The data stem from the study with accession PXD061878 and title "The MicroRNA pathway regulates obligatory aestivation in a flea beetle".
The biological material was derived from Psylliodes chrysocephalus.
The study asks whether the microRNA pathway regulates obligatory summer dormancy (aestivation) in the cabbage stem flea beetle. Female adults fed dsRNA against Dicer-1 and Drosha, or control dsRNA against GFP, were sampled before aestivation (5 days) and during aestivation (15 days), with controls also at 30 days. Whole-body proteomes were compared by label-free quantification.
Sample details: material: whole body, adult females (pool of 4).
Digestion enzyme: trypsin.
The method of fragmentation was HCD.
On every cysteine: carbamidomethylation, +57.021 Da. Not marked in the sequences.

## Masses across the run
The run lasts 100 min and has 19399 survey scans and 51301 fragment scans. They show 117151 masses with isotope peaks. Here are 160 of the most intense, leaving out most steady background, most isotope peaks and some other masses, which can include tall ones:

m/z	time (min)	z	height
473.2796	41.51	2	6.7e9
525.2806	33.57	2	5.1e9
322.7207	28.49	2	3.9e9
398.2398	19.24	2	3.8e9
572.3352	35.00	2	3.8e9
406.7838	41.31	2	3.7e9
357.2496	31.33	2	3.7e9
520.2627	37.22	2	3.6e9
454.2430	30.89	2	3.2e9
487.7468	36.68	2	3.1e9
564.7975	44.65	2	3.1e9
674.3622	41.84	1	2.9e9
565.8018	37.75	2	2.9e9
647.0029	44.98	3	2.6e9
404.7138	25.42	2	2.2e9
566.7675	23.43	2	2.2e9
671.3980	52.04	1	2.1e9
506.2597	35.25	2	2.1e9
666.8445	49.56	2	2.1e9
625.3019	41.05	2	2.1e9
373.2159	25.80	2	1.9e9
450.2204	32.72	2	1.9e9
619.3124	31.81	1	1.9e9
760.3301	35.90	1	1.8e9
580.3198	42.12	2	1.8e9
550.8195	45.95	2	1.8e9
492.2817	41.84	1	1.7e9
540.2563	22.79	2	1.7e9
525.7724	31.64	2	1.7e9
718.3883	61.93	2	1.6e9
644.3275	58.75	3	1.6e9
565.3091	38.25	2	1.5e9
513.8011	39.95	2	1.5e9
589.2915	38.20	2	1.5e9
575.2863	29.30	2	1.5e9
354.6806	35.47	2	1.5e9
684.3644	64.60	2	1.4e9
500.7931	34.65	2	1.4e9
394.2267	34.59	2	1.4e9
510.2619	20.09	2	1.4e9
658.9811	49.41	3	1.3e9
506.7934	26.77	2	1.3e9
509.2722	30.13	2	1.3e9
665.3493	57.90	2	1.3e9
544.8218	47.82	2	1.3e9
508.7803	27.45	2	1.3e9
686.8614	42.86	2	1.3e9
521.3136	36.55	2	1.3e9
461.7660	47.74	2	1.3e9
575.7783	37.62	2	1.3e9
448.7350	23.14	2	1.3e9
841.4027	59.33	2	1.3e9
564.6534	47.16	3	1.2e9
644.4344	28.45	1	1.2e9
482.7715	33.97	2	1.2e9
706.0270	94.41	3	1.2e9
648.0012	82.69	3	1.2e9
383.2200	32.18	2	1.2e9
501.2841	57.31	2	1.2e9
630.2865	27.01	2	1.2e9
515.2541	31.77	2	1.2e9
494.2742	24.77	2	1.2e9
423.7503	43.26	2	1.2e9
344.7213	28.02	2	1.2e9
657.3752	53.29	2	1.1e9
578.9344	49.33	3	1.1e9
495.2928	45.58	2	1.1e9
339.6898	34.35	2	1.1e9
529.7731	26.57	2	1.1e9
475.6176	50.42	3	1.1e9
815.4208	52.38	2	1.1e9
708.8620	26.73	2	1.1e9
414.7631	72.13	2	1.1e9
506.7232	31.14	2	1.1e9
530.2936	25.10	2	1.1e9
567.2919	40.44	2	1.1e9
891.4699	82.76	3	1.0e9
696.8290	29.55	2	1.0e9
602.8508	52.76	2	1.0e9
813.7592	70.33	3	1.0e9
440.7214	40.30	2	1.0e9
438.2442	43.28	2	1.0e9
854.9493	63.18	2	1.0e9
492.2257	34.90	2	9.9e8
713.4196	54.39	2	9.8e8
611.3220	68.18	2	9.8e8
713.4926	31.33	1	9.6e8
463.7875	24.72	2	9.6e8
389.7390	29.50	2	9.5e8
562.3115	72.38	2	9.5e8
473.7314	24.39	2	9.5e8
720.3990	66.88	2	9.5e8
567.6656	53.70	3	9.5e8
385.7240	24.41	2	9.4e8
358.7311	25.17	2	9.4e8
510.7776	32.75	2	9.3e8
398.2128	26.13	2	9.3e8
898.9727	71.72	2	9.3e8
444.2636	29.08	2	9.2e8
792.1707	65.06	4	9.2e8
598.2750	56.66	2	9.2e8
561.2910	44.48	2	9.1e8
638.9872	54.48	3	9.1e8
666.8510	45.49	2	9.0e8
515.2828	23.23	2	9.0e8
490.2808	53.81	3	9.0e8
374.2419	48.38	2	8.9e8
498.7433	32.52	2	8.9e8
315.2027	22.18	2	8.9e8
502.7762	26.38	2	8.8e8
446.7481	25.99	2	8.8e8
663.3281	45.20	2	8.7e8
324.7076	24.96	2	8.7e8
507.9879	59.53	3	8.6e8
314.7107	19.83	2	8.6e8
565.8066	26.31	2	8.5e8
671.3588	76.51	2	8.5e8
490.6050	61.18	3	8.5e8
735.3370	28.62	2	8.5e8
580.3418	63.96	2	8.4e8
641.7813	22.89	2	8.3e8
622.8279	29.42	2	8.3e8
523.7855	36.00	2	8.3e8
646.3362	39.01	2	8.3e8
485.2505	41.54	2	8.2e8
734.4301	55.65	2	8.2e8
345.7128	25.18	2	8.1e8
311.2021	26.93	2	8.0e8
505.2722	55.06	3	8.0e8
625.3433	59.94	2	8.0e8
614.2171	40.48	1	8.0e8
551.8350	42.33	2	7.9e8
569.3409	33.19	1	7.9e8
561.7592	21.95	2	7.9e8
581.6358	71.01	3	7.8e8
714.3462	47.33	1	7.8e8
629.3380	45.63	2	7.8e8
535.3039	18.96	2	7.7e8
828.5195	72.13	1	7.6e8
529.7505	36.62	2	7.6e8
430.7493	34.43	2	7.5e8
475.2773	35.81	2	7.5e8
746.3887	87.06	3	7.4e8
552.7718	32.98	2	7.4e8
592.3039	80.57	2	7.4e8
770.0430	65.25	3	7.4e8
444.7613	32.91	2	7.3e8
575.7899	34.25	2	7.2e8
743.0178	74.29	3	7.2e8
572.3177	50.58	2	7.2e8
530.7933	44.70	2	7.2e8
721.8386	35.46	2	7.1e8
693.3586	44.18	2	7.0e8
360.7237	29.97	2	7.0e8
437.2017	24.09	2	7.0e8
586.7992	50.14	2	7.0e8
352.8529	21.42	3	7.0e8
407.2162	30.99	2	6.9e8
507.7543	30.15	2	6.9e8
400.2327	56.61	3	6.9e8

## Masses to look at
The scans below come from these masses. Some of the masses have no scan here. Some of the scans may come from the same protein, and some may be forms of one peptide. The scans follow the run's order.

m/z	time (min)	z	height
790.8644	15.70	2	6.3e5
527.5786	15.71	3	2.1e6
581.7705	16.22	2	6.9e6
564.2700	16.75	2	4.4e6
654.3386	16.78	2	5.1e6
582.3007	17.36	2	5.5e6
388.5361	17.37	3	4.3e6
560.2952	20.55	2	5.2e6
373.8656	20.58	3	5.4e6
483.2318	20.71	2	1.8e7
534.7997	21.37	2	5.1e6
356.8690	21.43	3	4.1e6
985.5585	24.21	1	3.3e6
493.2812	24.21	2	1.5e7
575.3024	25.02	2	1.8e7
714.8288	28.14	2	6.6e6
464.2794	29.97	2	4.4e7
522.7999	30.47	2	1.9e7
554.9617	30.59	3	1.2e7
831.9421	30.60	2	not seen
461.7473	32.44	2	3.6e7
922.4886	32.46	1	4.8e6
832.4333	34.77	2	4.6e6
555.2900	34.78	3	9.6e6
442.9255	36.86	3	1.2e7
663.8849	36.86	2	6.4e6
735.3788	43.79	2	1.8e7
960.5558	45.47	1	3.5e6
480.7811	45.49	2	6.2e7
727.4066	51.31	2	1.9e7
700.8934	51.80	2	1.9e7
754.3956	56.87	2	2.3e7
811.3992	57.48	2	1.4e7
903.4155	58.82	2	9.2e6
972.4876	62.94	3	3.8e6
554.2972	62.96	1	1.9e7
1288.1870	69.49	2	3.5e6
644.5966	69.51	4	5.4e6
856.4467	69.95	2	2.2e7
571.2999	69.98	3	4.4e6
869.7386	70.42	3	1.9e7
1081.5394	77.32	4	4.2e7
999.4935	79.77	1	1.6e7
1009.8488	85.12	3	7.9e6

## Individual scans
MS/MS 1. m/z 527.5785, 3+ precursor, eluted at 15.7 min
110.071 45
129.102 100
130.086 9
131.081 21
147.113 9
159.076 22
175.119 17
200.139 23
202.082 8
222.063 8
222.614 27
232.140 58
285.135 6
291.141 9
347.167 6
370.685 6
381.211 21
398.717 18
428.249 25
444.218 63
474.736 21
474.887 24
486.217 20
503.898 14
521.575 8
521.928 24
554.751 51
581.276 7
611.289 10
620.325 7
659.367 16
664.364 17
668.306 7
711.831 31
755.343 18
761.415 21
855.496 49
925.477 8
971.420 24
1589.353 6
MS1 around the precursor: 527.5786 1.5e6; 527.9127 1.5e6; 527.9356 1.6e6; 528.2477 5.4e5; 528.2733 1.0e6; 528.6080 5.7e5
Proposed sequence: ASSNIHFENHPDGR
Confidence: confident
Protein: Obscurin (PSYICH_LOCUS8494, A0A9P0GFX6)
Assigned peaks: imm(H) at 110.071, a2 at 131.081, b2 at 159.076, y1 at 175.119, internal SN at 202.082, y4^2 at 222.614, y2 at 232.140, internal HF at 285.135, y5^2 at 291.141, y3 at 347.167, y4 at 444.218, y12^3 at 474.887, y8^2 at 486.217, y13^3 at 503.898, precursor-18^3 at 521.575, y9^2 at 554.751, y5 at 581.276, y10^2 at 611.289, y11^2 at 668.306, y12^2 at 711.831, y13^2 at 755.343, y8 at 971.420

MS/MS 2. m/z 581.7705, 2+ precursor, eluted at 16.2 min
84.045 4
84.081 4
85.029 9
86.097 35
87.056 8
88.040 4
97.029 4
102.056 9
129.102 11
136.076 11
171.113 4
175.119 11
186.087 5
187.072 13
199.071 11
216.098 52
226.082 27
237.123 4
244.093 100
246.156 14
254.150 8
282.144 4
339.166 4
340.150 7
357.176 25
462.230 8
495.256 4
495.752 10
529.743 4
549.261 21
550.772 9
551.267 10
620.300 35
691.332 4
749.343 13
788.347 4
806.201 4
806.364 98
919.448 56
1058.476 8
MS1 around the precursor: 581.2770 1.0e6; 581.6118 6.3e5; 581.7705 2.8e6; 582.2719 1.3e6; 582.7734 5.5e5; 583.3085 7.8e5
Proposed sequence: NELGEASSEAR
Confidence: confident
Protein: Obscurin (PSYICH_LOCUS8494, A0A9P0GFX6)
Assigned peaks: imm(E-18) at 84.045, imm(L/I) at 86.097, a1 at 87.056, imm(E) at 102.056, internal LG at 171.113, y1 at 175.119, internal GE at 187.072, a2 at 216.098, b2-18 at 226.082, b2 at 244.093, y2 at 246.156, b3-18 at 339.166, b3-17 at 340.150, b3 at 357.176, y4 at 462.230, y5 at 549.261, y6 at 620.300, y7 at 749.343, b8 at 788.347, y8 at 806.364, y9 at 919.448

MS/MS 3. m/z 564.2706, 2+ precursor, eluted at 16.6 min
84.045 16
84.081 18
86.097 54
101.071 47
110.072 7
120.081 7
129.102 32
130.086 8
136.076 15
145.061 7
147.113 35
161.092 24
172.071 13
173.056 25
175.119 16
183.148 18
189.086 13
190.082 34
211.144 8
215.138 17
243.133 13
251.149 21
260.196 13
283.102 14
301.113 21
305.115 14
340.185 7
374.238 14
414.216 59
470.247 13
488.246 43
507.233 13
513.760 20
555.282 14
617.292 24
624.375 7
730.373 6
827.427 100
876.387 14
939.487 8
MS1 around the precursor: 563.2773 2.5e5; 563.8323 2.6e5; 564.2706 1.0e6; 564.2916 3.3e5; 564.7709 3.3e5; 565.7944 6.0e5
Proposed sequence: DGQPIEPSER
Confidence: confident
Protein: Obscurin (PSYICH_LOCUS8494, A0A9P0GFX6)
Assigned peaks: imm(E-18) at 84.045, imm(L/I) at 86.097, imm(Q) at 101.071, a2 at 145.061, b2 at 173.056, y1 at 175.119, internal PI-28 at 183.148, internal PI at 211.144, internal IE-28 at 215.138, internal IE at 243.133, b3-18 at 283.102, b3 at 301.113, internal PIE at 340.185, y7^2 at 414.216, y4 at 488.246, y5 at 617.292, y6 at 730.373, y7 at 827.427

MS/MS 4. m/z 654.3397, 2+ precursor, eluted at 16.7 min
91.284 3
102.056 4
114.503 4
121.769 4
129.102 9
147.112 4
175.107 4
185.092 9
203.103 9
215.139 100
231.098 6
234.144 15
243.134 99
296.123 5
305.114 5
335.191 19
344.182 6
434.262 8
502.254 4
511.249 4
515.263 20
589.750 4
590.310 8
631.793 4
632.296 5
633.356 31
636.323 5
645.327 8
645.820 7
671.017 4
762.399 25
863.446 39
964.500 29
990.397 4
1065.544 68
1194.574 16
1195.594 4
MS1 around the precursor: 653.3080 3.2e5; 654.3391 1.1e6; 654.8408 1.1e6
Proposed sequence: IETTTEAQVTSK
Confidence: confident
Protein: Obscurin (PSYICH_LOCUS8494, A0A9P0GFX6)
Assigned peaks: imm(E) at 102.056, y1-18 at 129.102, y1 at 147.112, internal TT-28 at 175.107, internal TT-18 at 185.092, internal TT at 203.103, a2 at 215.139, internal ET at 231.098, y2 at 234.144, b2 at 243.134, y3 at 335.191, b3 at 344.182, y4 at 434.262, y6 at 633.356, precursor-18^2 at 645.327, precursor-17^2 at 645.820, y7 at 762.399, y8 at 863.446, y9 at 964.500, y10 at 1065.544, y11 at 1194.574

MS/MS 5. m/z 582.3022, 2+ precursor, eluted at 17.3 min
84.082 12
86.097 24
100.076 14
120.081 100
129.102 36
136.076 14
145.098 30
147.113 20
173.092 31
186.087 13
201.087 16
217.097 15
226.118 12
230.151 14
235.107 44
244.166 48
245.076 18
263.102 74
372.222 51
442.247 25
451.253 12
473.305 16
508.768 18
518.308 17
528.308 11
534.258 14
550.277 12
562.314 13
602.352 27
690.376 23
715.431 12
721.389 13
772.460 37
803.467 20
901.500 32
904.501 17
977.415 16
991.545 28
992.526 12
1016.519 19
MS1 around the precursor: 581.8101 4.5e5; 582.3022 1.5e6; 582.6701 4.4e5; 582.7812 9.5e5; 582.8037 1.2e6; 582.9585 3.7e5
Proposed sequence: FDEGLETKPK
Confidence: confident
Protein: Obscurin (PSYICH_LOCUS8494, A0A9P0GFX6)
Assigned peaks: imm(K-17) at 84.082, imm(L/I) at 86.097, imm(F) at 120.081, y1-18 at 129.102, y1 at 147.113, internal TK at 230.151, a2 at 235.107, y2 at 244.166, internal DE at 245.076, b2 at 263.102, y8-18^2 at 442.247, y8^2 at 451.253, y4 at 473.305, y9^2 at 508.768, y5 at 602.352, y6 at 715.431, y7 at 772.460, y8 at 901.500, y9 at 1016.519

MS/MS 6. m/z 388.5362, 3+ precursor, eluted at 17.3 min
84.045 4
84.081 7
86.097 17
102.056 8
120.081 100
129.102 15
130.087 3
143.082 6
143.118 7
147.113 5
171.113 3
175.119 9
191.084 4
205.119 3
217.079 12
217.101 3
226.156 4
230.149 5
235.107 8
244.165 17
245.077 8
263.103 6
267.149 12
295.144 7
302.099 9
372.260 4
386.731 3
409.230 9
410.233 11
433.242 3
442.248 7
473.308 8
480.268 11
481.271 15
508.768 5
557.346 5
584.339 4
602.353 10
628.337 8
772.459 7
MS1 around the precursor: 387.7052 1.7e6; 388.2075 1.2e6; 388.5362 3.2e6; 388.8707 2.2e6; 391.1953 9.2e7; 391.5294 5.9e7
The same neutral mass as scan 5, in a different charge state and at about the same time. Recurring here: that scan's b2, y1, y2, y4, y5, y7 and y9^2.
Proposed sequence: FDEGLETKPK
Confidence: confident
Protein: Obscurin (PSYICH_LOCUS8494, A0A9P0GFX6)
Assigned peaks: imm(E-18) at 84.045, imm(K-17) at 84.081, imm(L/I) at 86.097, imm(E) at 102.056, imm(F) at 120.081, y1-18 at 129.102, y1-17 at 130.087, internal GL-28 at 143.118, y1 at 147.113, internal GL at 171.113, y2-18 at 226.156, internal TK at 230.149, a2 at 235.107, y2 at 244.165, internal DE at 245.077, b2 at 263.103, internal DEG at 302.099, y3 at 372.260, y7^2 at 386.731, y8-18^2 at 442.248, y4 at 473.308, y9^2 at 508.768, y5-18 at 584.339, y5 at 602.353, y7 at 772.459

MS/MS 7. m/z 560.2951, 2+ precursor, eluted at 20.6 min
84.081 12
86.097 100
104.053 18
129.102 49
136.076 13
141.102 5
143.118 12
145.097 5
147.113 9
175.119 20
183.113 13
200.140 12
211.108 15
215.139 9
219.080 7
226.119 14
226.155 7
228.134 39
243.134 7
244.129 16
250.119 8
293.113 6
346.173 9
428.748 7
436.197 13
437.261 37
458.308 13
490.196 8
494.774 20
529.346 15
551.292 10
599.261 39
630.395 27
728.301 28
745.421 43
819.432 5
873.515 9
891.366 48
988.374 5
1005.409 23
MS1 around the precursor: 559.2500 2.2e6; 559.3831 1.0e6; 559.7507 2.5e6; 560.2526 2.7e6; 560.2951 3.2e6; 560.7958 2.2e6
Proposed sequence: MDKDTAGLLR
Confidence: confident
Protein: Obscurin (PSYICH_LOCUS8494, A0A9P0GFX6)
Assigned peaks: imm(K-17) at 84.081, imm(L/I) at 86.097, imm(M) at 104.053, y1 at 175.119, a2 at 219.080, internal DK at 244.129, y8-17^2 at 428.748, y8^2 at 437.261, y4 at 458.308, b4 at 490.196, y9^2 at 494.774, y5 at 529.346, precursor-18^2 at 551.292, y6 at 630.395, y7 at 745.421, y8 at 873.515
Likely also present: INYEYCTR, charge 2, m/z 559.75; its peaks: b2 at 228.134, y3 at 436.197, y4 at 599.261, y5 at 728.301, y6 at 891.366, y7 at 1005.409

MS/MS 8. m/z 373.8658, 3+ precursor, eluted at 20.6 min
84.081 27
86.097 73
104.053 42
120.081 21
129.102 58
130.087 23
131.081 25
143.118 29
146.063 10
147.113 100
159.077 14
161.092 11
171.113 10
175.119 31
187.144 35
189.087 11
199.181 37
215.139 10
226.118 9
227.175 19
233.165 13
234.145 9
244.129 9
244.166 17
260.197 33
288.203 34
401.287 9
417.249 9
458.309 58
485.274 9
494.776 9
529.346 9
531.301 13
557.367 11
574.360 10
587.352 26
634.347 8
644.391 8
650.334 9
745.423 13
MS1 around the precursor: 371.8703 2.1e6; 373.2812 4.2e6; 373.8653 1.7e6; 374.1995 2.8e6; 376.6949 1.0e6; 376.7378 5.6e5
The same neutral mass as scan 7, at another charge and at about the same time. The peaks in common include scan 7's y1, y4, y5, y7 and y9^2.
Proposed sequence: MDKDTAGLLR
Confidence: confident
Protein: Obscurin (PSYICH_LOCUS8494, A0A9P0GFX6)
Assigned peaks: imm(K-17) at 84.081, imm(L/I) at 86.097, imm(M) at 104.053, y1 at 175.119, y2 at 288.203, y3 at 401.287, y4 at 458.309, y9^2 at 494.776, y5 at 529.346, y7 at 745.423

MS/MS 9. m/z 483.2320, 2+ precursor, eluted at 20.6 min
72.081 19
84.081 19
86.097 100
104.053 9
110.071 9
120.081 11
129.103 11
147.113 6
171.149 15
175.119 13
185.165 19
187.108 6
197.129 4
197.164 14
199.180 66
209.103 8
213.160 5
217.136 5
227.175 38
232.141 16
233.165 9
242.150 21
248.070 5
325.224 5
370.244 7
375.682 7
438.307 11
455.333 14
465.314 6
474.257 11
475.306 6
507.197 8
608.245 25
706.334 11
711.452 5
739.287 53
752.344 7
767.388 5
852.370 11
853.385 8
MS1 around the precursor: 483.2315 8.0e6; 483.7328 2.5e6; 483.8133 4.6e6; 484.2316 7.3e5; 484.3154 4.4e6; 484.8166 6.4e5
Proposed sequence: ILMTCDGR
Confidence: confident
Protein: Obscurin (PSYICH_LOCUS8494, A0A9P0GFX6)
Assigned peaks: imm(L/I) at 86.097, imm(M) at 104.053, y1 at 175.119, a2 at 199.180, b2 at 227.175, y2 at 232.141, y4 at 507.197, y5 at 608.245, y6 at 739.287, y7 at 852.370

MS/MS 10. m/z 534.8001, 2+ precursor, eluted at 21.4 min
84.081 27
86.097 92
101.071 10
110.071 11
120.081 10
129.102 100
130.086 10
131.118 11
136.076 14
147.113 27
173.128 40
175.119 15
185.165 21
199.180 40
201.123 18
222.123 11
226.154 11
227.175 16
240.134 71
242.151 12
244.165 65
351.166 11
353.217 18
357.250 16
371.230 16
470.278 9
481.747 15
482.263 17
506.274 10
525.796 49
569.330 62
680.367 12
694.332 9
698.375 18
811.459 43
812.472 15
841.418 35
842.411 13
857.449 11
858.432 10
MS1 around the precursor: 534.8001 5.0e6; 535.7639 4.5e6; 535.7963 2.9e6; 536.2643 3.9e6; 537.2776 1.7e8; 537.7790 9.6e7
Proposed sequence: EKLEPDLPK
Confidence: confident
Protein: Obscurin (PSYICH_LOCUS8494, A0A9P0GFX6)
Assigned peaks: imm(K-17) at 84.081, imm(L/I) at 86.097, y1-18 at 129.102, y1-17 at 130.086, y1 at 147.113, y2-18 at 226.154, b2-18 at 240.134, y2 at 244.165, b3-18 at 353.217, y3 at 357.250, b3 at 371.230, y8^2 at 470.278, b4-18 at 482.263, precursor-18^2 at 525.796, y5 at 569.330, y6-18 at 680.367, b6-18 at 694.332, y6 at 698.375, y7 at 811.459

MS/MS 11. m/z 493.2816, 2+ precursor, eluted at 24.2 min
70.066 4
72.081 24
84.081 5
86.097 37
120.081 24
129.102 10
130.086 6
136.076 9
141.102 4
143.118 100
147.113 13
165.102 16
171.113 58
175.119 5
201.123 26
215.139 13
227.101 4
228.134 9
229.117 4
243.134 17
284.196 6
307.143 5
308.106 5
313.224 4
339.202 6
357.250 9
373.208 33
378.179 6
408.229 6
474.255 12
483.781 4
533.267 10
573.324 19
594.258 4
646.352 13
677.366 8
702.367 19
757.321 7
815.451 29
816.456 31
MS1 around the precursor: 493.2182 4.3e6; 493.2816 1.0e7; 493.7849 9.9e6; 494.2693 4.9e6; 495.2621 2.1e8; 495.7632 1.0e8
Proposed sequence: AVLEVTPEK
Confidence: confident
Protein: Obscurin (PSYICH_LOCUS8494, A0A9P0GFX6)
Assigned peaks: imm(P) at 70.066, imm(V) at 72.081, imm(K-17) at 84.081, imm(L/I) at 86.097, y1-18 at 129.102, y1-17 at 130.086, a2 at 143.118, y1 at 147.113, b2 at 171.113, internal VT at 201.123, internal LE-28 at 215.139, internal PE at 227.101, y4-17^2 at 229.117, internal LE at 243.134, b3 at 284.196, y3 at 373.208, y7^2 at 408.229, y4 at 474.255, y5 at 573.324, y6 at 702.367, y7 at 815.451

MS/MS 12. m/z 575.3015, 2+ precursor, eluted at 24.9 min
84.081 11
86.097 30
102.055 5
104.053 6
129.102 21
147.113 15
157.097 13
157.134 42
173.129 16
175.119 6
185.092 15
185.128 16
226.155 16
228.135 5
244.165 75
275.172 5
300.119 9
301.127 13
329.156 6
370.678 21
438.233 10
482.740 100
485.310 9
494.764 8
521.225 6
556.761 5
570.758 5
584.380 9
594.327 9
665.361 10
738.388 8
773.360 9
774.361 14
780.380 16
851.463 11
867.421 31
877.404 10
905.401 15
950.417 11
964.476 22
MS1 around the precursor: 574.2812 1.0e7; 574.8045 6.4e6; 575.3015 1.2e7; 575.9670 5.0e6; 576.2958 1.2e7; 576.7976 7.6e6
Proposed sequence: ALPSDAGVYGAK as its M+1 isotope
Confidence: confident
Protein: Obscurin (PSYICH_LOCUS8494, A0A9P0GFX6)
Assigned peaks: imm(K-17) at 84.081, imm(L/I) at 86.097, y1-18 at 129.102, y1 at 147.113, internal GV at 157.097, a2 at 157.134, internal PS at 185.092, b2 at 185.128, internal AGV at 228.135, y3 at 275.172, internal PSD at 300.119, y4 at 438.233, y10^2 at 482.740, y6 at 594.327, y7 at 665.361, y9 at 867.421, y10 at 964.476

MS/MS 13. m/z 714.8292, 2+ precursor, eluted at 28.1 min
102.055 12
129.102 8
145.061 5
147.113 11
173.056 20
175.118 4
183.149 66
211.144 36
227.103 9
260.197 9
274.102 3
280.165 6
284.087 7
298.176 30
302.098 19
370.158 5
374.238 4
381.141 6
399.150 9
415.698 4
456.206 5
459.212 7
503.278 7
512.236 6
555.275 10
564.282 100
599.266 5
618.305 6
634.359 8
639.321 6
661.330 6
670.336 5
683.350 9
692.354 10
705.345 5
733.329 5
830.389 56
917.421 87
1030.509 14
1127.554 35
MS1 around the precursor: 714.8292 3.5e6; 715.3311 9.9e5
Proposed sequence: DGEPISPDDENIK
Confidence: confident
Protein: Obscurin (PSYICH_LOCUS8494, A0A9P0GFX6)
Assigned peaks: imm(E) at 102.055, y1-18 at 129.102, a2 at 145.061, y1 at 147.113, b2 at 173.056, internal PI-28 at 183.149, internal PI at 211.144, internal EP at 227.103, y2 at 260.197, a3 at 274.102, internal PIS-18 at 280.165, b3-18 at 284.087, internal PIS at 298.176, b3 at 302.098, y3 at 374.238, b4-18 at 381.141, b4 at 399.150, y7^2 at 415.698, y8^2 at 459.212, y4 at 503.278, b5 at 512.236, y10-18^2 at 555.275, y10^2 at 564.282, b6 at 599.266, y5 at 618.305, y6 at 733.329, y7 at 830.389, y8 at 917.421, y9 at 1030.509, y10 at 1127.554

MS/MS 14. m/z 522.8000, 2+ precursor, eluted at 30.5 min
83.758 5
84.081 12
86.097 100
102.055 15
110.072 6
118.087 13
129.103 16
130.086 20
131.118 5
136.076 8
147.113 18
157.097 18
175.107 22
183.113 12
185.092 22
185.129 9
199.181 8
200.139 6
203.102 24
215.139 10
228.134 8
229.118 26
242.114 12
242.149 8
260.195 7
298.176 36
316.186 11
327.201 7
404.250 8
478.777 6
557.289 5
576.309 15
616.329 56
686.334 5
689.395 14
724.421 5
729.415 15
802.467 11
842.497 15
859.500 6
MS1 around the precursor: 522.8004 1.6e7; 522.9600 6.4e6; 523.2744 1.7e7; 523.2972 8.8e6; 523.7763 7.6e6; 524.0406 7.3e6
Proposed sequence: TTLLPDGTVK
Confidence: confident
Protein: Obscurin (PSYICH_LOCUS8494, A0A9P0GFX6)
Assigned peaks: imm(K-17) at 84.081, imm(L/I) at 86.097, y1-18 at 129.103, y1-17 at 130.086, y1 at 147.113, a2 at 175.107, b2-18 at 185.092, b2 at 203.102, internal TL at 215.139, b3-18 at 298.176, b3 at 316.186, y4 at 404.250, y6 at 616.329, y7 at 729.415, y8 at 842.497

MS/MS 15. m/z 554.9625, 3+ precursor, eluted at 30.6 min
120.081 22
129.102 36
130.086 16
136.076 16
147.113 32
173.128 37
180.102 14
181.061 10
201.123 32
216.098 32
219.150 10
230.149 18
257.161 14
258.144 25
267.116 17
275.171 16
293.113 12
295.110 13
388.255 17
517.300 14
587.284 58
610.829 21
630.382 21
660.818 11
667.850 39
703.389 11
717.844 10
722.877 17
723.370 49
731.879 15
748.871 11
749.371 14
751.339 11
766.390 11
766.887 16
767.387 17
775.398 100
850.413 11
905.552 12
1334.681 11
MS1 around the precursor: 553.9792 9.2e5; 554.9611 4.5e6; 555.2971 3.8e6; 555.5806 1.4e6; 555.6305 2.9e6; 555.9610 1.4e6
Proposed sequence: ISQNGEEFKLEIQK
Confidence: confident
Protein: Obscurin (PSYICH_LOCUS8494, A0A9P0GFX6)
Assigned peaks: imm(F) at 120.081, y1-18 at 129.102, y1-17 at 130.086, y1 at 147.113, a2 at 173.128, b2 at 201.123, internal SQ at 216.098, y2-18 at 257.161, y2-17 at 258.144, y2 at 275.171, y3 at 388.255, y4 at 517.300, y10^2 at 610.829, y5 at 630.382, y11^2 at 667.850, y12-18^2 at 722.877, y12-17^2 at 723.370, y12^2 at 731.879, y13-18^2 at 766.390, y13-17^2 at 766.887, y13-17^2 M+1 at 767.387, y13^2 at 775.398, y7 at 905.552

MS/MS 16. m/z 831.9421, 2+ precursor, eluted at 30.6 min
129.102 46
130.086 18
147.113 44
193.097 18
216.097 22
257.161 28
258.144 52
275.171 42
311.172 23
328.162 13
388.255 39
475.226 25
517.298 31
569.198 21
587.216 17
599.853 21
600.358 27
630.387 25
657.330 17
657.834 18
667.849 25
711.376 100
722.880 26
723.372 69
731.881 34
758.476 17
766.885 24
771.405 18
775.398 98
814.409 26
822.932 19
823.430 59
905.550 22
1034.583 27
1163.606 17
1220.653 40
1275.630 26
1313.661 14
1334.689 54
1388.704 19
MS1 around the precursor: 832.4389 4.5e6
The same neutral mass as scan 15, at another charge and at about the same time. The peaks in common include scan 15's y2, y3, y4, y5, y7, y11^2, y12^2 and y13^2.
Proposed sequence: ISQNGEEFKLEIQK
Confidence: confident
Protein: Obscurin (PSYICH_LOCUS8494, A0A9P0GFX6)
Assigned peaks: y1-18 at 129.102, y1-17 at 130.086, y1 at 147.113, internal SQ at 216.097, y2-18 at 257.161, y2-17 at 258.144, y2 at 275.171, b3-18 at 311.172, y3 at 388.255, y4 at 517.298, y5 at 630.387, y11^2 at 667.849, y12-18^2 at 722.880, y12-17^2 at 723.372, y12^2 at 731.881, y6 at 758.476, y13-17^2 at 766.885, y13^2 at 775.398, precursor-18^2 at 822.932, precursor-17^2 at 823.430, y7 at 905.550, y8 at 1034.583, y10 at 1220.653, b11 at 1275.630, y11 at 1334.689, b12 at 1388.704

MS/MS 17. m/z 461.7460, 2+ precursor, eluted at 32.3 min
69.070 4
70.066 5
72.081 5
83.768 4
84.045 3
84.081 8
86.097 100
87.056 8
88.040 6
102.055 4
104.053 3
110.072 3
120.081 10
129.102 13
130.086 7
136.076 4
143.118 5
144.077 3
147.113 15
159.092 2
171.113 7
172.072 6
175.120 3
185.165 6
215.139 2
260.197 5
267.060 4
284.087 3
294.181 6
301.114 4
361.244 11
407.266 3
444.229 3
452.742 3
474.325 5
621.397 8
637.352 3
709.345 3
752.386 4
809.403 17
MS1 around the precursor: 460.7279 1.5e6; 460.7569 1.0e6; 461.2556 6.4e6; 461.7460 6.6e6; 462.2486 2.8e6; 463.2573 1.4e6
Proposed sequence: IGDTELFK
Confidence: confident
Protein: Obscurin (PSYICH_LOCUS8494, A0A9P0GFX6)
Assigned peaks: imm(E-18) at 84.045, imm(K-17) at 84.081, imm(L/I) at 86.097, imm(D) at 88.040, imm(E) at 102.055, imm(F) at 120.081, y1-18 at 129.102, y1-17 at 130.086, a2 at 143.118, y1 at 147.113, b2 at 171.113, y2 at 294.181, y3 at 407.266, precursor-18^2 at 452.742, y5 at 637.352, y6 at 752.386, y7 at 809.403
Likely also present: NGEFITLK, charge 2, m/z 461.26; its peaks: b2 at 172.072, y2 at 260.197, b3 at 301.114, y3 at 361.244, y4 at 474.325, y5 at 621.397

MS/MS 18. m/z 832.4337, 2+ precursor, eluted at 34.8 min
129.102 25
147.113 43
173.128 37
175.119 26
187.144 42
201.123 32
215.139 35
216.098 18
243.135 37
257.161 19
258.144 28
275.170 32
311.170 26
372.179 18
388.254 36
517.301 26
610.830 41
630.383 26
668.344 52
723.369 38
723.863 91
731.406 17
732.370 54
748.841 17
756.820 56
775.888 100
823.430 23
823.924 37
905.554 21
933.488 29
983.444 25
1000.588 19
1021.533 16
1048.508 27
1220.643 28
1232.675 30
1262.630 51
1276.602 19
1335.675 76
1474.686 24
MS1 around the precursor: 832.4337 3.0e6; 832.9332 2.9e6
Relative to scan 16, the neutral mass is about 0.98 Da heavier. The peaks in common include that scan's y1, y2, y3, y4, y5, y7 and y10. Moved by the same mass, divided by the ion's charge: that scan's b11 to 1276.602, y11 to 1335.675, y11^2 to 668.344, y12^2 to 732.370, y13^2 to 775.888.
Proposed sequence: ISQN(+0.98)GEEFKLEIQK
Confidence: confident
Protein: Obscurin (PSYICH_LOCUS8494, A0A9P0GFX6)
Assigned peaks: y1-18 at 129.102, y1 at 147.113, a2 at 173.128, b2 at 201.123, internal LE-28 at 215.139, internal SQ at 216.098, internal LE at 243.135, y2-18 at 257.161, y2-17 at 258.144, y2 at 275.170, b3-18 at 311.170, y3 at 388.254, y4 at 517.301, y10^2 at 610.830, y5 at 630.383, y11^2 at 668.344, y12-18^2 at 723.369, y12-17^2 at 723.863, y12^2 at 732.370, y13^2 at 775.888, precursor-18^2 at 823.430, precursor-17^2 at 823.924, y7 at 905.554, y10 at 1220.643, b11 at 1276.602, y11 at 1335.675

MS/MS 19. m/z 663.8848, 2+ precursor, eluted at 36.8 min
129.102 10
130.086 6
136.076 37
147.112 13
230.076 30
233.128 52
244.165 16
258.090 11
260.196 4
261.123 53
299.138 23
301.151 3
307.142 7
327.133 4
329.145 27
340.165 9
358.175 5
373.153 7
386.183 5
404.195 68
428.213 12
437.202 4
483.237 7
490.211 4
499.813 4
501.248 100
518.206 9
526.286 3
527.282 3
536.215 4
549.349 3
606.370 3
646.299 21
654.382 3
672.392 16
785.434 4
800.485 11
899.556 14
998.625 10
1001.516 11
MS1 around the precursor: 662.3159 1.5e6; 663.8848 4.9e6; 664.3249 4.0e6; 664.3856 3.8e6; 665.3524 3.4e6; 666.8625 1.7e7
Proposed sequence: DNVVVKPSDLIK
Confidence: confident
Protein: Obscurin (PSYICH_LOCUS8494, A0A9P0GFX6)
Assigned peaks: y1-18 at 129.102, y1-17 at 130.086, y1 at 147.112, b2 at 230.076, y2 at 260.196, a3 at 301.151, b3 at 329.145, b4 at 428.213, y9^2 at 499.813, internal PSDLI at 526.286, b5 at 527.282, y10^2 at 549.349, y11^2 at 606.370, y6-18 at 654.382, y6 at 672.392, y7 at 800.485, y8 at 899.556, y9 at 998.625

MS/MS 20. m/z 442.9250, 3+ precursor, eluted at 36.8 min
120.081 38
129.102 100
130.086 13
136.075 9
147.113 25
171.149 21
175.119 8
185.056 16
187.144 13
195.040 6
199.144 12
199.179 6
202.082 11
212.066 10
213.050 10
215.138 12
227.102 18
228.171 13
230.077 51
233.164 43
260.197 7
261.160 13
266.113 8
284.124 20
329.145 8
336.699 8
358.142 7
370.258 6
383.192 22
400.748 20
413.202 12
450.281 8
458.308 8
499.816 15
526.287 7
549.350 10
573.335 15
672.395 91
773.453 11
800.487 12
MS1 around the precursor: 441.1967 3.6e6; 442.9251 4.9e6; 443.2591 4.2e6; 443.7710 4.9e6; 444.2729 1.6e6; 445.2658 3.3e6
Same neutral mass as scan 19, at another charge and at about the same time. The peaks in common include that scan's b2, b3, y1, y2, y6, y7, y9^2 and y10^2.
Proposed sequence: DNVVVKPSDLIK
Confidence: confident
Protein: Obscurin (PSYICH_LOCUS8494, A0A9P0GFX6)
Assigned peaks: y1-18 at 129.102, y1-17 at 130.086, y1 at 147.113, internal VV-28 at 171.149, y3^2 at 187.144, internal VV at 199.144, a2 at 202.082, b2-18 at 212.066, b2-17 at 213.050, internal VK at 228.171, b2 at 230.077, y2 at 260.197, b3 at 329.145, y6^2 at 336.699, y7^2 at 400.748, internal PSDL at 413.202, y8^2 at 450.281, y9^2 at 499.816, internal PSDLI at 526.287, y10^2 at 549.350, y6 at 672.395, y7 at 800.487

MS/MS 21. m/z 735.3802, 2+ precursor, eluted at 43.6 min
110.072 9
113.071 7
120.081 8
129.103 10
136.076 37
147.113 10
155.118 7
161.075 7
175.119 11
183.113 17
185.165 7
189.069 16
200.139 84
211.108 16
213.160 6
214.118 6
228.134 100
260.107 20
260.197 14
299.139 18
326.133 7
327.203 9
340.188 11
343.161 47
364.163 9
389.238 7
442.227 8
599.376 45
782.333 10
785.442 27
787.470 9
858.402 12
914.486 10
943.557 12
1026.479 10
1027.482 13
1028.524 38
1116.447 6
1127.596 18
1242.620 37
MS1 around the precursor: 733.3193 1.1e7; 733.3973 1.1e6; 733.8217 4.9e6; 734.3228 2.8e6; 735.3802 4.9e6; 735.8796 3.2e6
Proposed sequence: NLDVNEGEPLELK
Confidence: confident
Protein: Obscurin (PSYICH_LOCUS8494, A0A9P0GFX6)
Assigned peaks: y1-18 at 129.103, y1 at 147.113, a2 at 200.139, b2-17 at 211.108, internal VN at 214.118, b2 at 228.134, y2 at 260.197, b3-17 at 326.133, internal EPL at 340.188, b3 at 343.161, y3 at 389.238, b4 at 442.227, y5 at 599.376, y7 at 785.442, y8 at 914.486, y9 at 1028.524, y10 at 1127.596, y11 at 1242.620

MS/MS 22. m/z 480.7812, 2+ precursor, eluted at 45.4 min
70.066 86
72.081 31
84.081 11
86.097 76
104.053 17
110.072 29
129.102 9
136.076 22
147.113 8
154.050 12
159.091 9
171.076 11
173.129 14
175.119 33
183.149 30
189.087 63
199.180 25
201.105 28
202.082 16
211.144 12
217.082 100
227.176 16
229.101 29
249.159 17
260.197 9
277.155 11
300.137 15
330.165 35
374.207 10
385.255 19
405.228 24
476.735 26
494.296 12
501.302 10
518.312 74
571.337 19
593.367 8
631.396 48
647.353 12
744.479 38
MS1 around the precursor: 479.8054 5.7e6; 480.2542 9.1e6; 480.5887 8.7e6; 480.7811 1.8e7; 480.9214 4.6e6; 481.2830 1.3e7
Proposed sequence: SELILMVR
Confidence: confident
Protein: Obscurin (PSYICH_LOCUS8494, A0A9P0GFX6)
Assigned peaks: imm(V) at 72.081, imm(L/I) at 86.097, imm(M) at 104.053, y1 at 175.119, a2 at 189.087, internal LI-28 at 199.180, b2 at 217.082, internal LI at 227.176, b3 at 330.165, y3 at 405.228, y4 at 518.312, y5 at 631.396, y6 at 744.479

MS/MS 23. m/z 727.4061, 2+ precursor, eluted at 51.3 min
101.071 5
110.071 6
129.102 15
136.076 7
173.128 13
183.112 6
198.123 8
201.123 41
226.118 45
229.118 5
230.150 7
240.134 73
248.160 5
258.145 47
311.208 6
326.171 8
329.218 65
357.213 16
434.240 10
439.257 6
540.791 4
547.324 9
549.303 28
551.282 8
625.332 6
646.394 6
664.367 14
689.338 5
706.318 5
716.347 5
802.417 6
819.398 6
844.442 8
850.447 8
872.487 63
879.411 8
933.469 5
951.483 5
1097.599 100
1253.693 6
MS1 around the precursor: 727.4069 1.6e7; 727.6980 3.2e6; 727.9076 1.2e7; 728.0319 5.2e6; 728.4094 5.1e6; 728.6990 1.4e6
Proposed sequence: VTGVPQPEVLWTK
Confidence: confident
Protein: Obscurin (PSYICH_LOCUS8494, A0A9P0GFX6)
Assigned peaks: imm(Q) at 101.071, y1-18 at 129.102, a2 at 173.128, b2-18 at 183.112, internal PQ-28 at 198.123, b2 at 201.123, internal PQ at 226.118, internal EV at 229.118, a3 at 230.150, b3-18 at 240.134, y2 at 248.160, b3 at 258.145, internal PEV at 326.171, a4 at 329.218, b4 at 357.213, y3 at 434.240, internal PEVL at 439.257, y9-17^2 at 540.791, y4 at 547.324, y9^2 at 549.303, internal PQPEV at 551.282, internal PEVLW at 625.332, y5 at 646.394, internal PQPEVL at 664.367, y7 at 872.487, y9 at 1097.599, y11 at 1253.693

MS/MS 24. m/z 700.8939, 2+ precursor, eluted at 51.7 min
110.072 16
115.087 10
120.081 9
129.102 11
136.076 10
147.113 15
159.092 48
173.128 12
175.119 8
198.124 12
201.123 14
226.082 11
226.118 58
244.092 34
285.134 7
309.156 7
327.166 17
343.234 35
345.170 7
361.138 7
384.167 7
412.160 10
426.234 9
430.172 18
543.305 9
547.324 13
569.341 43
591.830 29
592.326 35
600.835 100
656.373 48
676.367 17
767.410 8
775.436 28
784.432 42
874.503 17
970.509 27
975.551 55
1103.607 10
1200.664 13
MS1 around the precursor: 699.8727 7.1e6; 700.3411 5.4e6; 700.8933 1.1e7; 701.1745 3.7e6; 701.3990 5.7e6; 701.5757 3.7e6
Proposed sequence: LSPQTVVEGFPVK
Confidence: confident
Protein: Obscurin (PSYICH_LOCUS8494, A0A9P0GFX6)
Assigned peaks: imm(F) at 120.081, y1-18 at 129.102, y1 at 147.113, a2 at 173.128, internal PQ-28 at 198.124, b2 at 201.123, internal PQ at 226.118, internal PQT-18 at 309.156, internal PQT at 327.166, y3 at 343.234, b4 at 426.234, y10-18^2 at 543.305, y5 at 547.324, y11-18^2 at 591.830, y11-17^2 at 592.326, y11^2 at 600.835, y6 at 676.367, y7 at 775.436, y8 at 874.503, y9 at 975.551, y10 at 1103.607, y11 at 1200.664

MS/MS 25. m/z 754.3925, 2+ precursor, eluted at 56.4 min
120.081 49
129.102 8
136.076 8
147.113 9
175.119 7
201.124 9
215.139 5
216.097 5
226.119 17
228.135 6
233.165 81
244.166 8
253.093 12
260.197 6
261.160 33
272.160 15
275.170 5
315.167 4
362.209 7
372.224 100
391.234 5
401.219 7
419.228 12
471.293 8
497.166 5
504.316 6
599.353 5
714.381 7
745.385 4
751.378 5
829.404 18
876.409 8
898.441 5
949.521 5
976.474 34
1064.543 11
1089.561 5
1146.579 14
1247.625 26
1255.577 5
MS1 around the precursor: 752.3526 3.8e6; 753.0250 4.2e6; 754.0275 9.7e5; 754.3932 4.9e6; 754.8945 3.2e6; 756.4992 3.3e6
Proposed sequence: FITGLFDDQVPQK
Confidence: confident
Protein: Obscurin (PSYICH_LOCUS8494, A0A9P0GFX6)
Assigned peaks: imm(F) at 120.081, y1-18 at 129.102, y1 at 147.113, internal IT at 215.139, internal PQ at 226.119, internal QV at 228.135, a2 at 233.165, b2 at 261.160, internal ITG at 272.160, y2 at 275.170, b3 at 362.209, y3 at 372.224, a4 at 391.234, b4-18 at 401.219, b4 at 419.228, y4 at 471.293, y5 at 599.353, y6 at 714.381, precursor-18^2 at 745.385, y7 at 829.404, y8 at 976.474, y9 at 1089.561, y10 at 1146.579, y11 at 1247.625

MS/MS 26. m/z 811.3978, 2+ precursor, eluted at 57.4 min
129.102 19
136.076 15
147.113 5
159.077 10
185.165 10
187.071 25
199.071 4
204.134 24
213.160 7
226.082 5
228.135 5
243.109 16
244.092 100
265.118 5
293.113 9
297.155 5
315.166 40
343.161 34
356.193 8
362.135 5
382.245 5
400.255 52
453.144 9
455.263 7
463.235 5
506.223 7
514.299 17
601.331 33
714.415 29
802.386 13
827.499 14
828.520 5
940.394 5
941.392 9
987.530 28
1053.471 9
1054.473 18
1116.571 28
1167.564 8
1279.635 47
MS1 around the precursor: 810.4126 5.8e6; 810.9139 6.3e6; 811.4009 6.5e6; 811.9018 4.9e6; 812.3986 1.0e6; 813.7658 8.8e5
Proposed sequence: DAGVYECILSNPVGK
Confidence: confident
Protein: Obscurin (PSYICH_LOCUS8494, A0A9P0GFX6)
Assigned peaks: y1-18 at 129.102, imm(Y) at 136.076, y1 at 147.113, a2 at 159.077, b2 at 187.071, y2 at 204.134, b3-18 at 226.082, internal AGV at 228.135, b3 at 244.092, internal YE-28 at 265.118, internal YE at 293.113, a4 at 315.166, b4 at 343.161, y4-18 at 382.245, y4 at 400.255, internal YEC at 453.144, b5 at 506.223, y5 at 514.299, y6 at 601.331, y7 at 714.415, precursor-18^2 at 802.386, y8 at 827.499, y9 at 987.530, y10 at 1116.571, y11 at 1279.635

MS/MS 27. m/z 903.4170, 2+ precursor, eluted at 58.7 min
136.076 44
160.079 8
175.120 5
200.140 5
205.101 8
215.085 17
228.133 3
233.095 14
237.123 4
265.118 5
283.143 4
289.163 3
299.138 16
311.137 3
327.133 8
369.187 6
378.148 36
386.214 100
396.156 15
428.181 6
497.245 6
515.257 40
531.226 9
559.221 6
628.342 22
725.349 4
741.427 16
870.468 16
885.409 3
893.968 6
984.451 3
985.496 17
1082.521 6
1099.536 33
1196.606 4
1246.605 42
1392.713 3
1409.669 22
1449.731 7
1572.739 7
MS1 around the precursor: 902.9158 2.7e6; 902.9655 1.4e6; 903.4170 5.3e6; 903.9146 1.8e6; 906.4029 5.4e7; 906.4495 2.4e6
Proposed sequence: MTYYFNDELIEPGGR as its M+1 isotope
Confidence: confident
Protein: Obscurin (PSYICH_LOCUS8494, A0A9P0GFX6)
Assigned peaks: imm(Y) at 136.076, y1 at 175.120, a2 at 205.101, b2-18 at 215.085, b2 at 233.095, internal TY-28 at 237.123, internal TY at 265.118, internal YF-28 at 283.143, y3 at 289.163, internal YY-28 at 299.138, internal YF at 311.137, internal YY at 327.133, y4-17 at 369.187, b3-18 at 378.148, y4 at 386.214, b3 at 396.156, internal TYY at 428.181, y5-18 at 497.245, y5 at 515.257, a4 at 531.226, b4 at 559.221, y6 at 628.342, y7 at 741.427, y8 at 870.468, y9 at 985.496, y10-17 at 1082.521, y10 at 1099.536, y11 at 1246.605, y12 at 1409.669, y13 at 1572.739

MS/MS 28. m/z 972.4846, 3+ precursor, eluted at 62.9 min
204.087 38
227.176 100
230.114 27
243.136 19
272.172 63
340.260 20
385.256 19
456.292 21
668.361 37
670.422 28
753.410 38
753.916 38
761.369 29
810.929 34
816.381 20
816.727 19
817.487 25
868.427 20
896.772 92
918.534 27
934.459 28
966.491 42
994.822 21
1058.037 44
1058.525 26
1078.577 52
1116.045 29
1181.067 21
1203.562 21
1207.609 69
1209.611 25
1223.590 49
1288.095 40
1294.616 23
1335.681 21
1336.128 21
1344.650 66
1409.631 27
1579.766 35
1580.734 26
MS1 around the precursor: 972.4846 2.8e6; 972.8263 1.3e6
Proposed sequence: IILESEDHEIDDGLKECTFTLAIPR as its M+1 isotope
Confidence: confident
Protein: Obscurin (PSYICH_LOCUS8494, A0A9P0GFX6)
Assigned peaks: b2 at 227.176, internal LE at 243.136, y2 at 272.172, b3 at 340.260, y3 at 385.256, y4 at 456.292, y11^2 at 668.361, y6 at 670.422, y13^2 at 753.410, y13^2 M+1 at 753.916, y14^2 at 810.929, y7 at 817.487, y15^2 at 868.427, y23^3 at 896.772, y8 at 918.534, y24^3 at 934.459, precursor-17^3 at 966.491, y18^2 at 1058.037, y9 at 1078.577, y10 at 1207.609, y21^2 at 1223.590, y22^2 at 1288.095, b11 at 1294.616, y23-17^2 at 1336.128, y23^2 at 1344.650, b12 at 1409.631, b14 at 1579.766

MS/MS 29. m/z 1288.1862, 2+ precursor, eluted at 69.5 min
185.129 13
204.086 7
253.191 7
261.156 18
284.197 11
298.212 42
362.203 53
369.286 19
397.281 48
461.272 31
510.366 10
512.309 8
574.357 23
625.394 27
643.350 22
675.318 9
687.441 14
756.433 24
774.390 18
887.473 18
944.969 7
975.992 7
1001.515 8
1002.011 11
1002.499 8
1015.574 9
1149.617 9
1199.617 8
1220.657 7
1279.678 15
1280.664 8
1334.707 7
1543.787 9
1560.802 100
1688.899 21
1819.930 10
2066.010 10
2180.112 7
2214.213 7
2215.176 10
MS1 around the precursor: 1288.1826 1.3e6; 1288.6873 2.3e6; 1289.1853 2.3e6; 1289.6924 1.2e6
Proposed sequence: IALVIDMMKPENAGNYQLLVTNK
Confidence: confident
Protein: Obscurin (PSYICH_LOCUS8494, A0A9P0GFX6)
Assigned peaks: b2 at 185.129, y2 at 261.156, internal ALV at 284.197, b3 at 298.212, y3 at 362.203, a4 at 369.286, b4 at 397.281, y4 at 461.272, b5 at 510.366, y5 at 574.357, b6 at 625.394, y6 at 687.441, b7 at 756.433, b8 at 887.473, b17^2 at 944.969, y17^2 at 975.992, b18^2 at 1001.515, b18^2 M+1 at 1002.011, b9 at 1015.574, y10 at 1149.617, y11 at 1220.657, precursor-17^2 at 1279.678, y12 at 1334.707, y14-17 at 1543.787, y14 at 1560.802, y15 at 1688.899, y16 at 1819.930, y18 at 2066.010

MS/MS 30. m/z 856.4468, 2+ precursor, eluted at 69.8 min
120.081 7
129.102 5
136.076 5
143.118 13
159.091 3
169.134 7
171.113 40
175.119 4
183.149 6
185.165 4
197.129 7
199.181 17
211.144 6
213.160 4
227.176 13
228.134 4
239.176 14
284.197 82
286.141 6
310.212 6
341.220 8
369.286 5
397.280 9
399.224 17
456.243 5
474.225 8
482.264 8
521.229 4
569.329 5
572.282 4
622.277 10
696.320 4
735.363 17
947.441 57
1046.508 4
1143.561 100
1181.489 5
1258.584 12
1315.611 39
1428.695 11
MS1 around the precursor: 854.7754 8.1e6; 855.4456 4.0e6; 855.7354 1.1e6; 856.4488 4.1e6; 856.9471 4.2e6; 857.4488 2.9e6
Proposed sequence: AVIIGDPVPDITWCR
Confidence: confident
Protein: Obscurin (PSYICH_LOCUS8494, A0A9P0GFX6)
Assigned peaks: a2 at 143.118, imm(W) at 159.091, internal PV-28 at 169.134, b2 at 171.113, y1 at 175.119, internal VI-28 at 185.165, internal PV at 197.129, internal II-28 at 199.181, internal VI at 213.160, internal II at 227.176, b3 at 284.197, internal IGD at 286.141, a4 at 369.286, b4 at 397.280, internal IIGD at 399.224, y7^2 at 474.225, y3 at 521.229, b6 at 569.329, y9^2 at 572.282, y4 at 622.277, y5 at 735.363, y7 at 947.441, y8 at 1046.508, y9 at 1143.561, y10 at 1258.584, y11 at 1315.611, y12 at 1428.695

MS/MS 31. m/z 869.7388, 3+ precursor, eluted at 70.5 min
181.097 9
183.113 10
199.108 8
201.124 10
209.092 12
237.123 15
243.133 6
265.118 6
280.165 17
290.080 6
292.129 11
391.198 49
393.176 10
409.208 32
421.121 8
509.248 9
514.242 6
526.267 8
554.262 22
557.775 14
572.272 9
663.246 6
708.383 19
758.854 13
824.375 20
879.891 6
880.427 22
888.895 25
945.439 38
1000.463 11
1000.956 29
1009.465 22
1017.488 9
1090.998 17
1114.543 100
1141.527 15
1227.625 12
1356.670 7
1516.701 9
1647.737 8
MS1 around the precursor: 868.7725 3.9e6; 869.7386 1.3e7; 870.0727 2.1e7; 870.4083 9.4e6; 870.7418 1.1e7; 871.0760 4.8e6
Proposed sequence: EPVTYQLEMCELPHGDWFTVR
Confidence: confident
Protein: Obscurin (PSYICH_LOCUS8494, A0A9P0GFX6)
Assigned peaks: internal VT-18 at 183.113, a2 at 199.108, internal VT at 201.124, b2-18 at 209.092, internal TY-28 at 237.123, internal LE at 243.133, internal TY at 265.118, internal CE at 290.080, internal YQ at 292.129, internal TYQ at 393.176, b4-18 at 409.208, internal EMC at 421.121, y8^2 at 509.248, y9^2 at 557.775, b5-18 at 572.272, y5 at 708.383, y12^2 at 758.854, y13^2 at 824.375, y14-18^2 at 879.891, y7 at 880.427, y14^2 at 888.895, y15^2 at 945.439, y8-17 at 1000.463, y16-17^2 at 1000.956, y16^2 at 1009.465, y8 at 1017.488, y17^2 at 1090.998, y9 at 1114.543, y18^2 at 1141.527, y10 at 1227.625, y11 at 1356.670, y12 at 1516.701, y13 at 1647.737

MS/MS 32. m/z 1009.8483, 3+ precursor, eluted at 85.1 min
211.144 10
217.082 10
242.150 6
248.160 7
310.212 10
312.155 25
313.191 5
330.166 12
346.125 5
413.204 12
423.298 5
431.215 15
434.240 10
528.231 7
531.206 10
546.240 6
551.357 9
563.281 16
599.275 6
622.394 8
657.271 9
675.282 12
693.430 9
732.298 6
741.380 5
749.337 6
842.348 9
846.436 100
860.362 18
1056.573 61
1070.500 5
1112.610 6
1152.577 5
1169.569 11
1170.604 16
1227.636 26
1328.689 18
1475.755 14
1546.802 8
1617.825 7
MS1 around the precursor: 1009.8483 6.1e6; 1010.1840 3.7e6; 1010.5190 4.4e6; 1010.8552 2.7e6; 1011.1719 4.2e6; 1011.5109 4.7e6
Proposed sequence: DTITDEGQPLVIQAAFTGNPIPSVEWTK
Confidence: confident
Protein: Obscurin (PSYICH_LOCUS8494, A0A9P0GFX6)
Assigned peaks: internal PL at 211.144, b2 at 217.082, internal IQ at 242.150, y2 at 248.160, internal PLV at 310.212, b3-18 at 312.155, b3 at 330.166, internal TDE at 346.125, b4-18 at 413.204, internal PLVI at 423.298, b4 at 431.215, y3 at 434.240, b5-18 at 528.231, b5 at 546.240, internal PLVIQ at 551.357, y4 at 563.281, internal PLVIQA at 622.394, b6-18 at 657.271, b6 at 675.282, b7 at 732.298, b8-18 at 842.348, y7 at 846.436, b8 at 860.362, y9 at 1056.573, b10 at 1070.500, b11 at 1169.569, y10 at 1170.604, y11 at 1227.636, y12 at 1328.689, y13 at 1475.755, y14 at 1546.802, y15 at 1617.825

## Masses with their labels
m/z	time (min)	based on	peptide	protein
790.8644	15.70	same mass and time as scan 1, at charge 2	ASSNIHFENHPDGR	Obscurin (A0A9P0GFX6)
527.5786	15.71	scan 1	ASSNIHFENHPDGR	Obscurin (A0A9P0GFX6)
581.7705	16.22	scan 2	NELGEASSEAR	Obscurin (A0A9P0GFX6)
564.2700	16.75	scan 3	DGQPIEPSER	Obscurin (A0A9P0GFX6)
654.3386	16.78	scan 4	IETTTEAQVTSK	Obscurin (A0A9P0GFX6)
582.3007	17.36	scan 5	FDEGLETKPK	Obscurin (A0A9P0GFX6)
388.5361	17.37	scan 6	FDEGLETKPK	Obscurin (A0A9P0GFX6)
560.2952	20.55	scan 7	MDKDTAGLLR	Obscurin (A0A9P0GFX6)
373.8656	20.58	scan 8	MDKDTAGLLR	Obscurin (A0A9P0GFX6)
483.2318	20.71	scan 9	ILMTCDGR	Obscurin (A0A9P0GFX6)
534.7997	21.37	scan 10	EKLEPDLPK	Obscurin (A0A9P0GFX6)
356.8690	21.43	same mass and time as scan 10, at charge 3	EKLEPDLPK	Obscurin (A0A9P0GFX6)
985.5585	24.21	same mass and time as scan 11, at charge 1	AVLEVTPEK	Obscurin (A0A9P0GFX6)
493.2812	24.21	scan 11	AVLEVTPEK	Obscurin (A0A9P0GFX6)
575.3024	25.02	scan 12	ALPSDAGVYGAK as its M+1 isotope	Obscurin (A0A9P0GFX6)
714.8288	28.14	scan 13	DGEPISPDDENIK	Obscurin (A0A9P0GFX6)
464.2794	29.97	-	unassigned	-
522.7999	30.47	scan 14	TTLLPDGTVK	Obscurin (A0A9P0GFX6)
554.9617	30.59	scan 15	ISQNGEEFKLEIQK	Obscurin (A0A9P0GFX6)
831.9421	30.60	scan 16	ISQNGEEFKLEIQK	Obscurin (A0A9P0GFX6)
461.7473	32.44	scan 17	IGDTELFK	Obscurin (A0A9P0GFX6)
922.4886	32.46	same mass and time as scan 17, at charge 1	IGDTELFK	Obscurin (A0A9P0GFX6)
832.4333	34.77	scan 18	ISQN(+0.98)GEEFKLEIQK	Obscurin (A0A9P0GFX6)
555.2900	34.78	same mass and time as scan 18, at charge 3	ISQN(+0.98)GEEFKLEIQK	Obscurin (A0A9P0GFX6)
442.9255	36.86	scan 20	DNVVVKPSDLIK	Obscurin (A0A9P0GFX6)
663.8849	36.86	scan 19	DNVVVKPSDLIK	Obscurin (A0A9P0GFX6)
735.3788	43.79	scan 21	NLDVNEGEPLELK	Obscurin (A0A9P0GFX6)
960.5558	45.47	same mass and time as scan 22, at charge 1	SELILMVR	Obscurin (A0A9P0GFX6)
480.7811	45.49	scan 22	SELILMVR	Obscurin (A0A9P0GFX6)
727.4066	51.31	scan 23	VTGVPQPEVLWTK	Obscurin (A0A9P0GFX6)
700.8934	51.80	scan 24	LSPQTVVEGFPVK	Obscurin (A0A9P0GFX6)
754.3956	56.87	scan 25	FITGLFDDQVPQK	Obscurin (A0A9P0GFX6)
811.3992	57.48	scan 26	DAGVYECILSNPVGK	Obscurin (A0A9P0GFX6)
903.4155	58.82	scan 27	MTYYFNDELIEPGGR as its M+1 isotope	Obscurin (A0A9P0GFX6)
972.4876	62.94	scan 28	IILESEDHEIDDGLKECTFTLAIPR as its M+1 isotope	Obscurin (A0A9P0GFX6)
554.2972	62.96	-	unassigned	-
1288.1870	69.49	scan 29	IALVIDMMKPENAGNYQLLVTNK	Obscurin (A0A9P0GFX6)
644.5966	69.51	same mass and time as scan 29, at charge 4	IALVIDMMKPENAGNYQLLVTNK	Obscurin (A0A9P0GFX6)
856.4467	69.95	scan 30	AVIIGDPVPDITWCR	Obscurin (A0A9P0GFX6)
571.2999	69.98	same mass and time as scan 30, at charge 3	AVIIGDPVPDITWCR	Obscurin (A0A9P0GFX6)
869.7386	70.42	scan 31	EPVTYQLEMCELPHGDWFTVR	Obscurin (A0A9P0GFX6)
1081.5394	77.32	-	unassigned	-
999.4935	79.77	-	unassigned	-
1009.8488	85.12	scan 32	DTITDEGQPLVIQAAFTGNPIPSVEWTK	Obscurin (A0A9P0GFX6)

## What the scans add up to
- Scans 1, 2, 3, 4, 5, 6, 7, 8, 9, 10, 11, 12, 13, 14, 15, 16, 17, 18, 19, 20, 21, 22, 23, 24, 25, 26, 27, 28, 29, 30, 31 and 32: 27 peptides of Obscurin (PSYICH_LOCUS8494, A0A9P0GFX6). These scans cover residues 2085-2098, 2103-2117, 2122-2130, 2156-2170, 2185-2209, 2276-2287, 2318-2328, 2344-2364, 2390-2401, 2448-2460, 2476-2498, 2580-2616, 2641-2653, 2749-2794, 2803-2814, 2860-2872, 2945-2952, 2987-2996, 3029-3038, 3088-3108, 3151-3159 and 3228-3242 of its 4436 residues.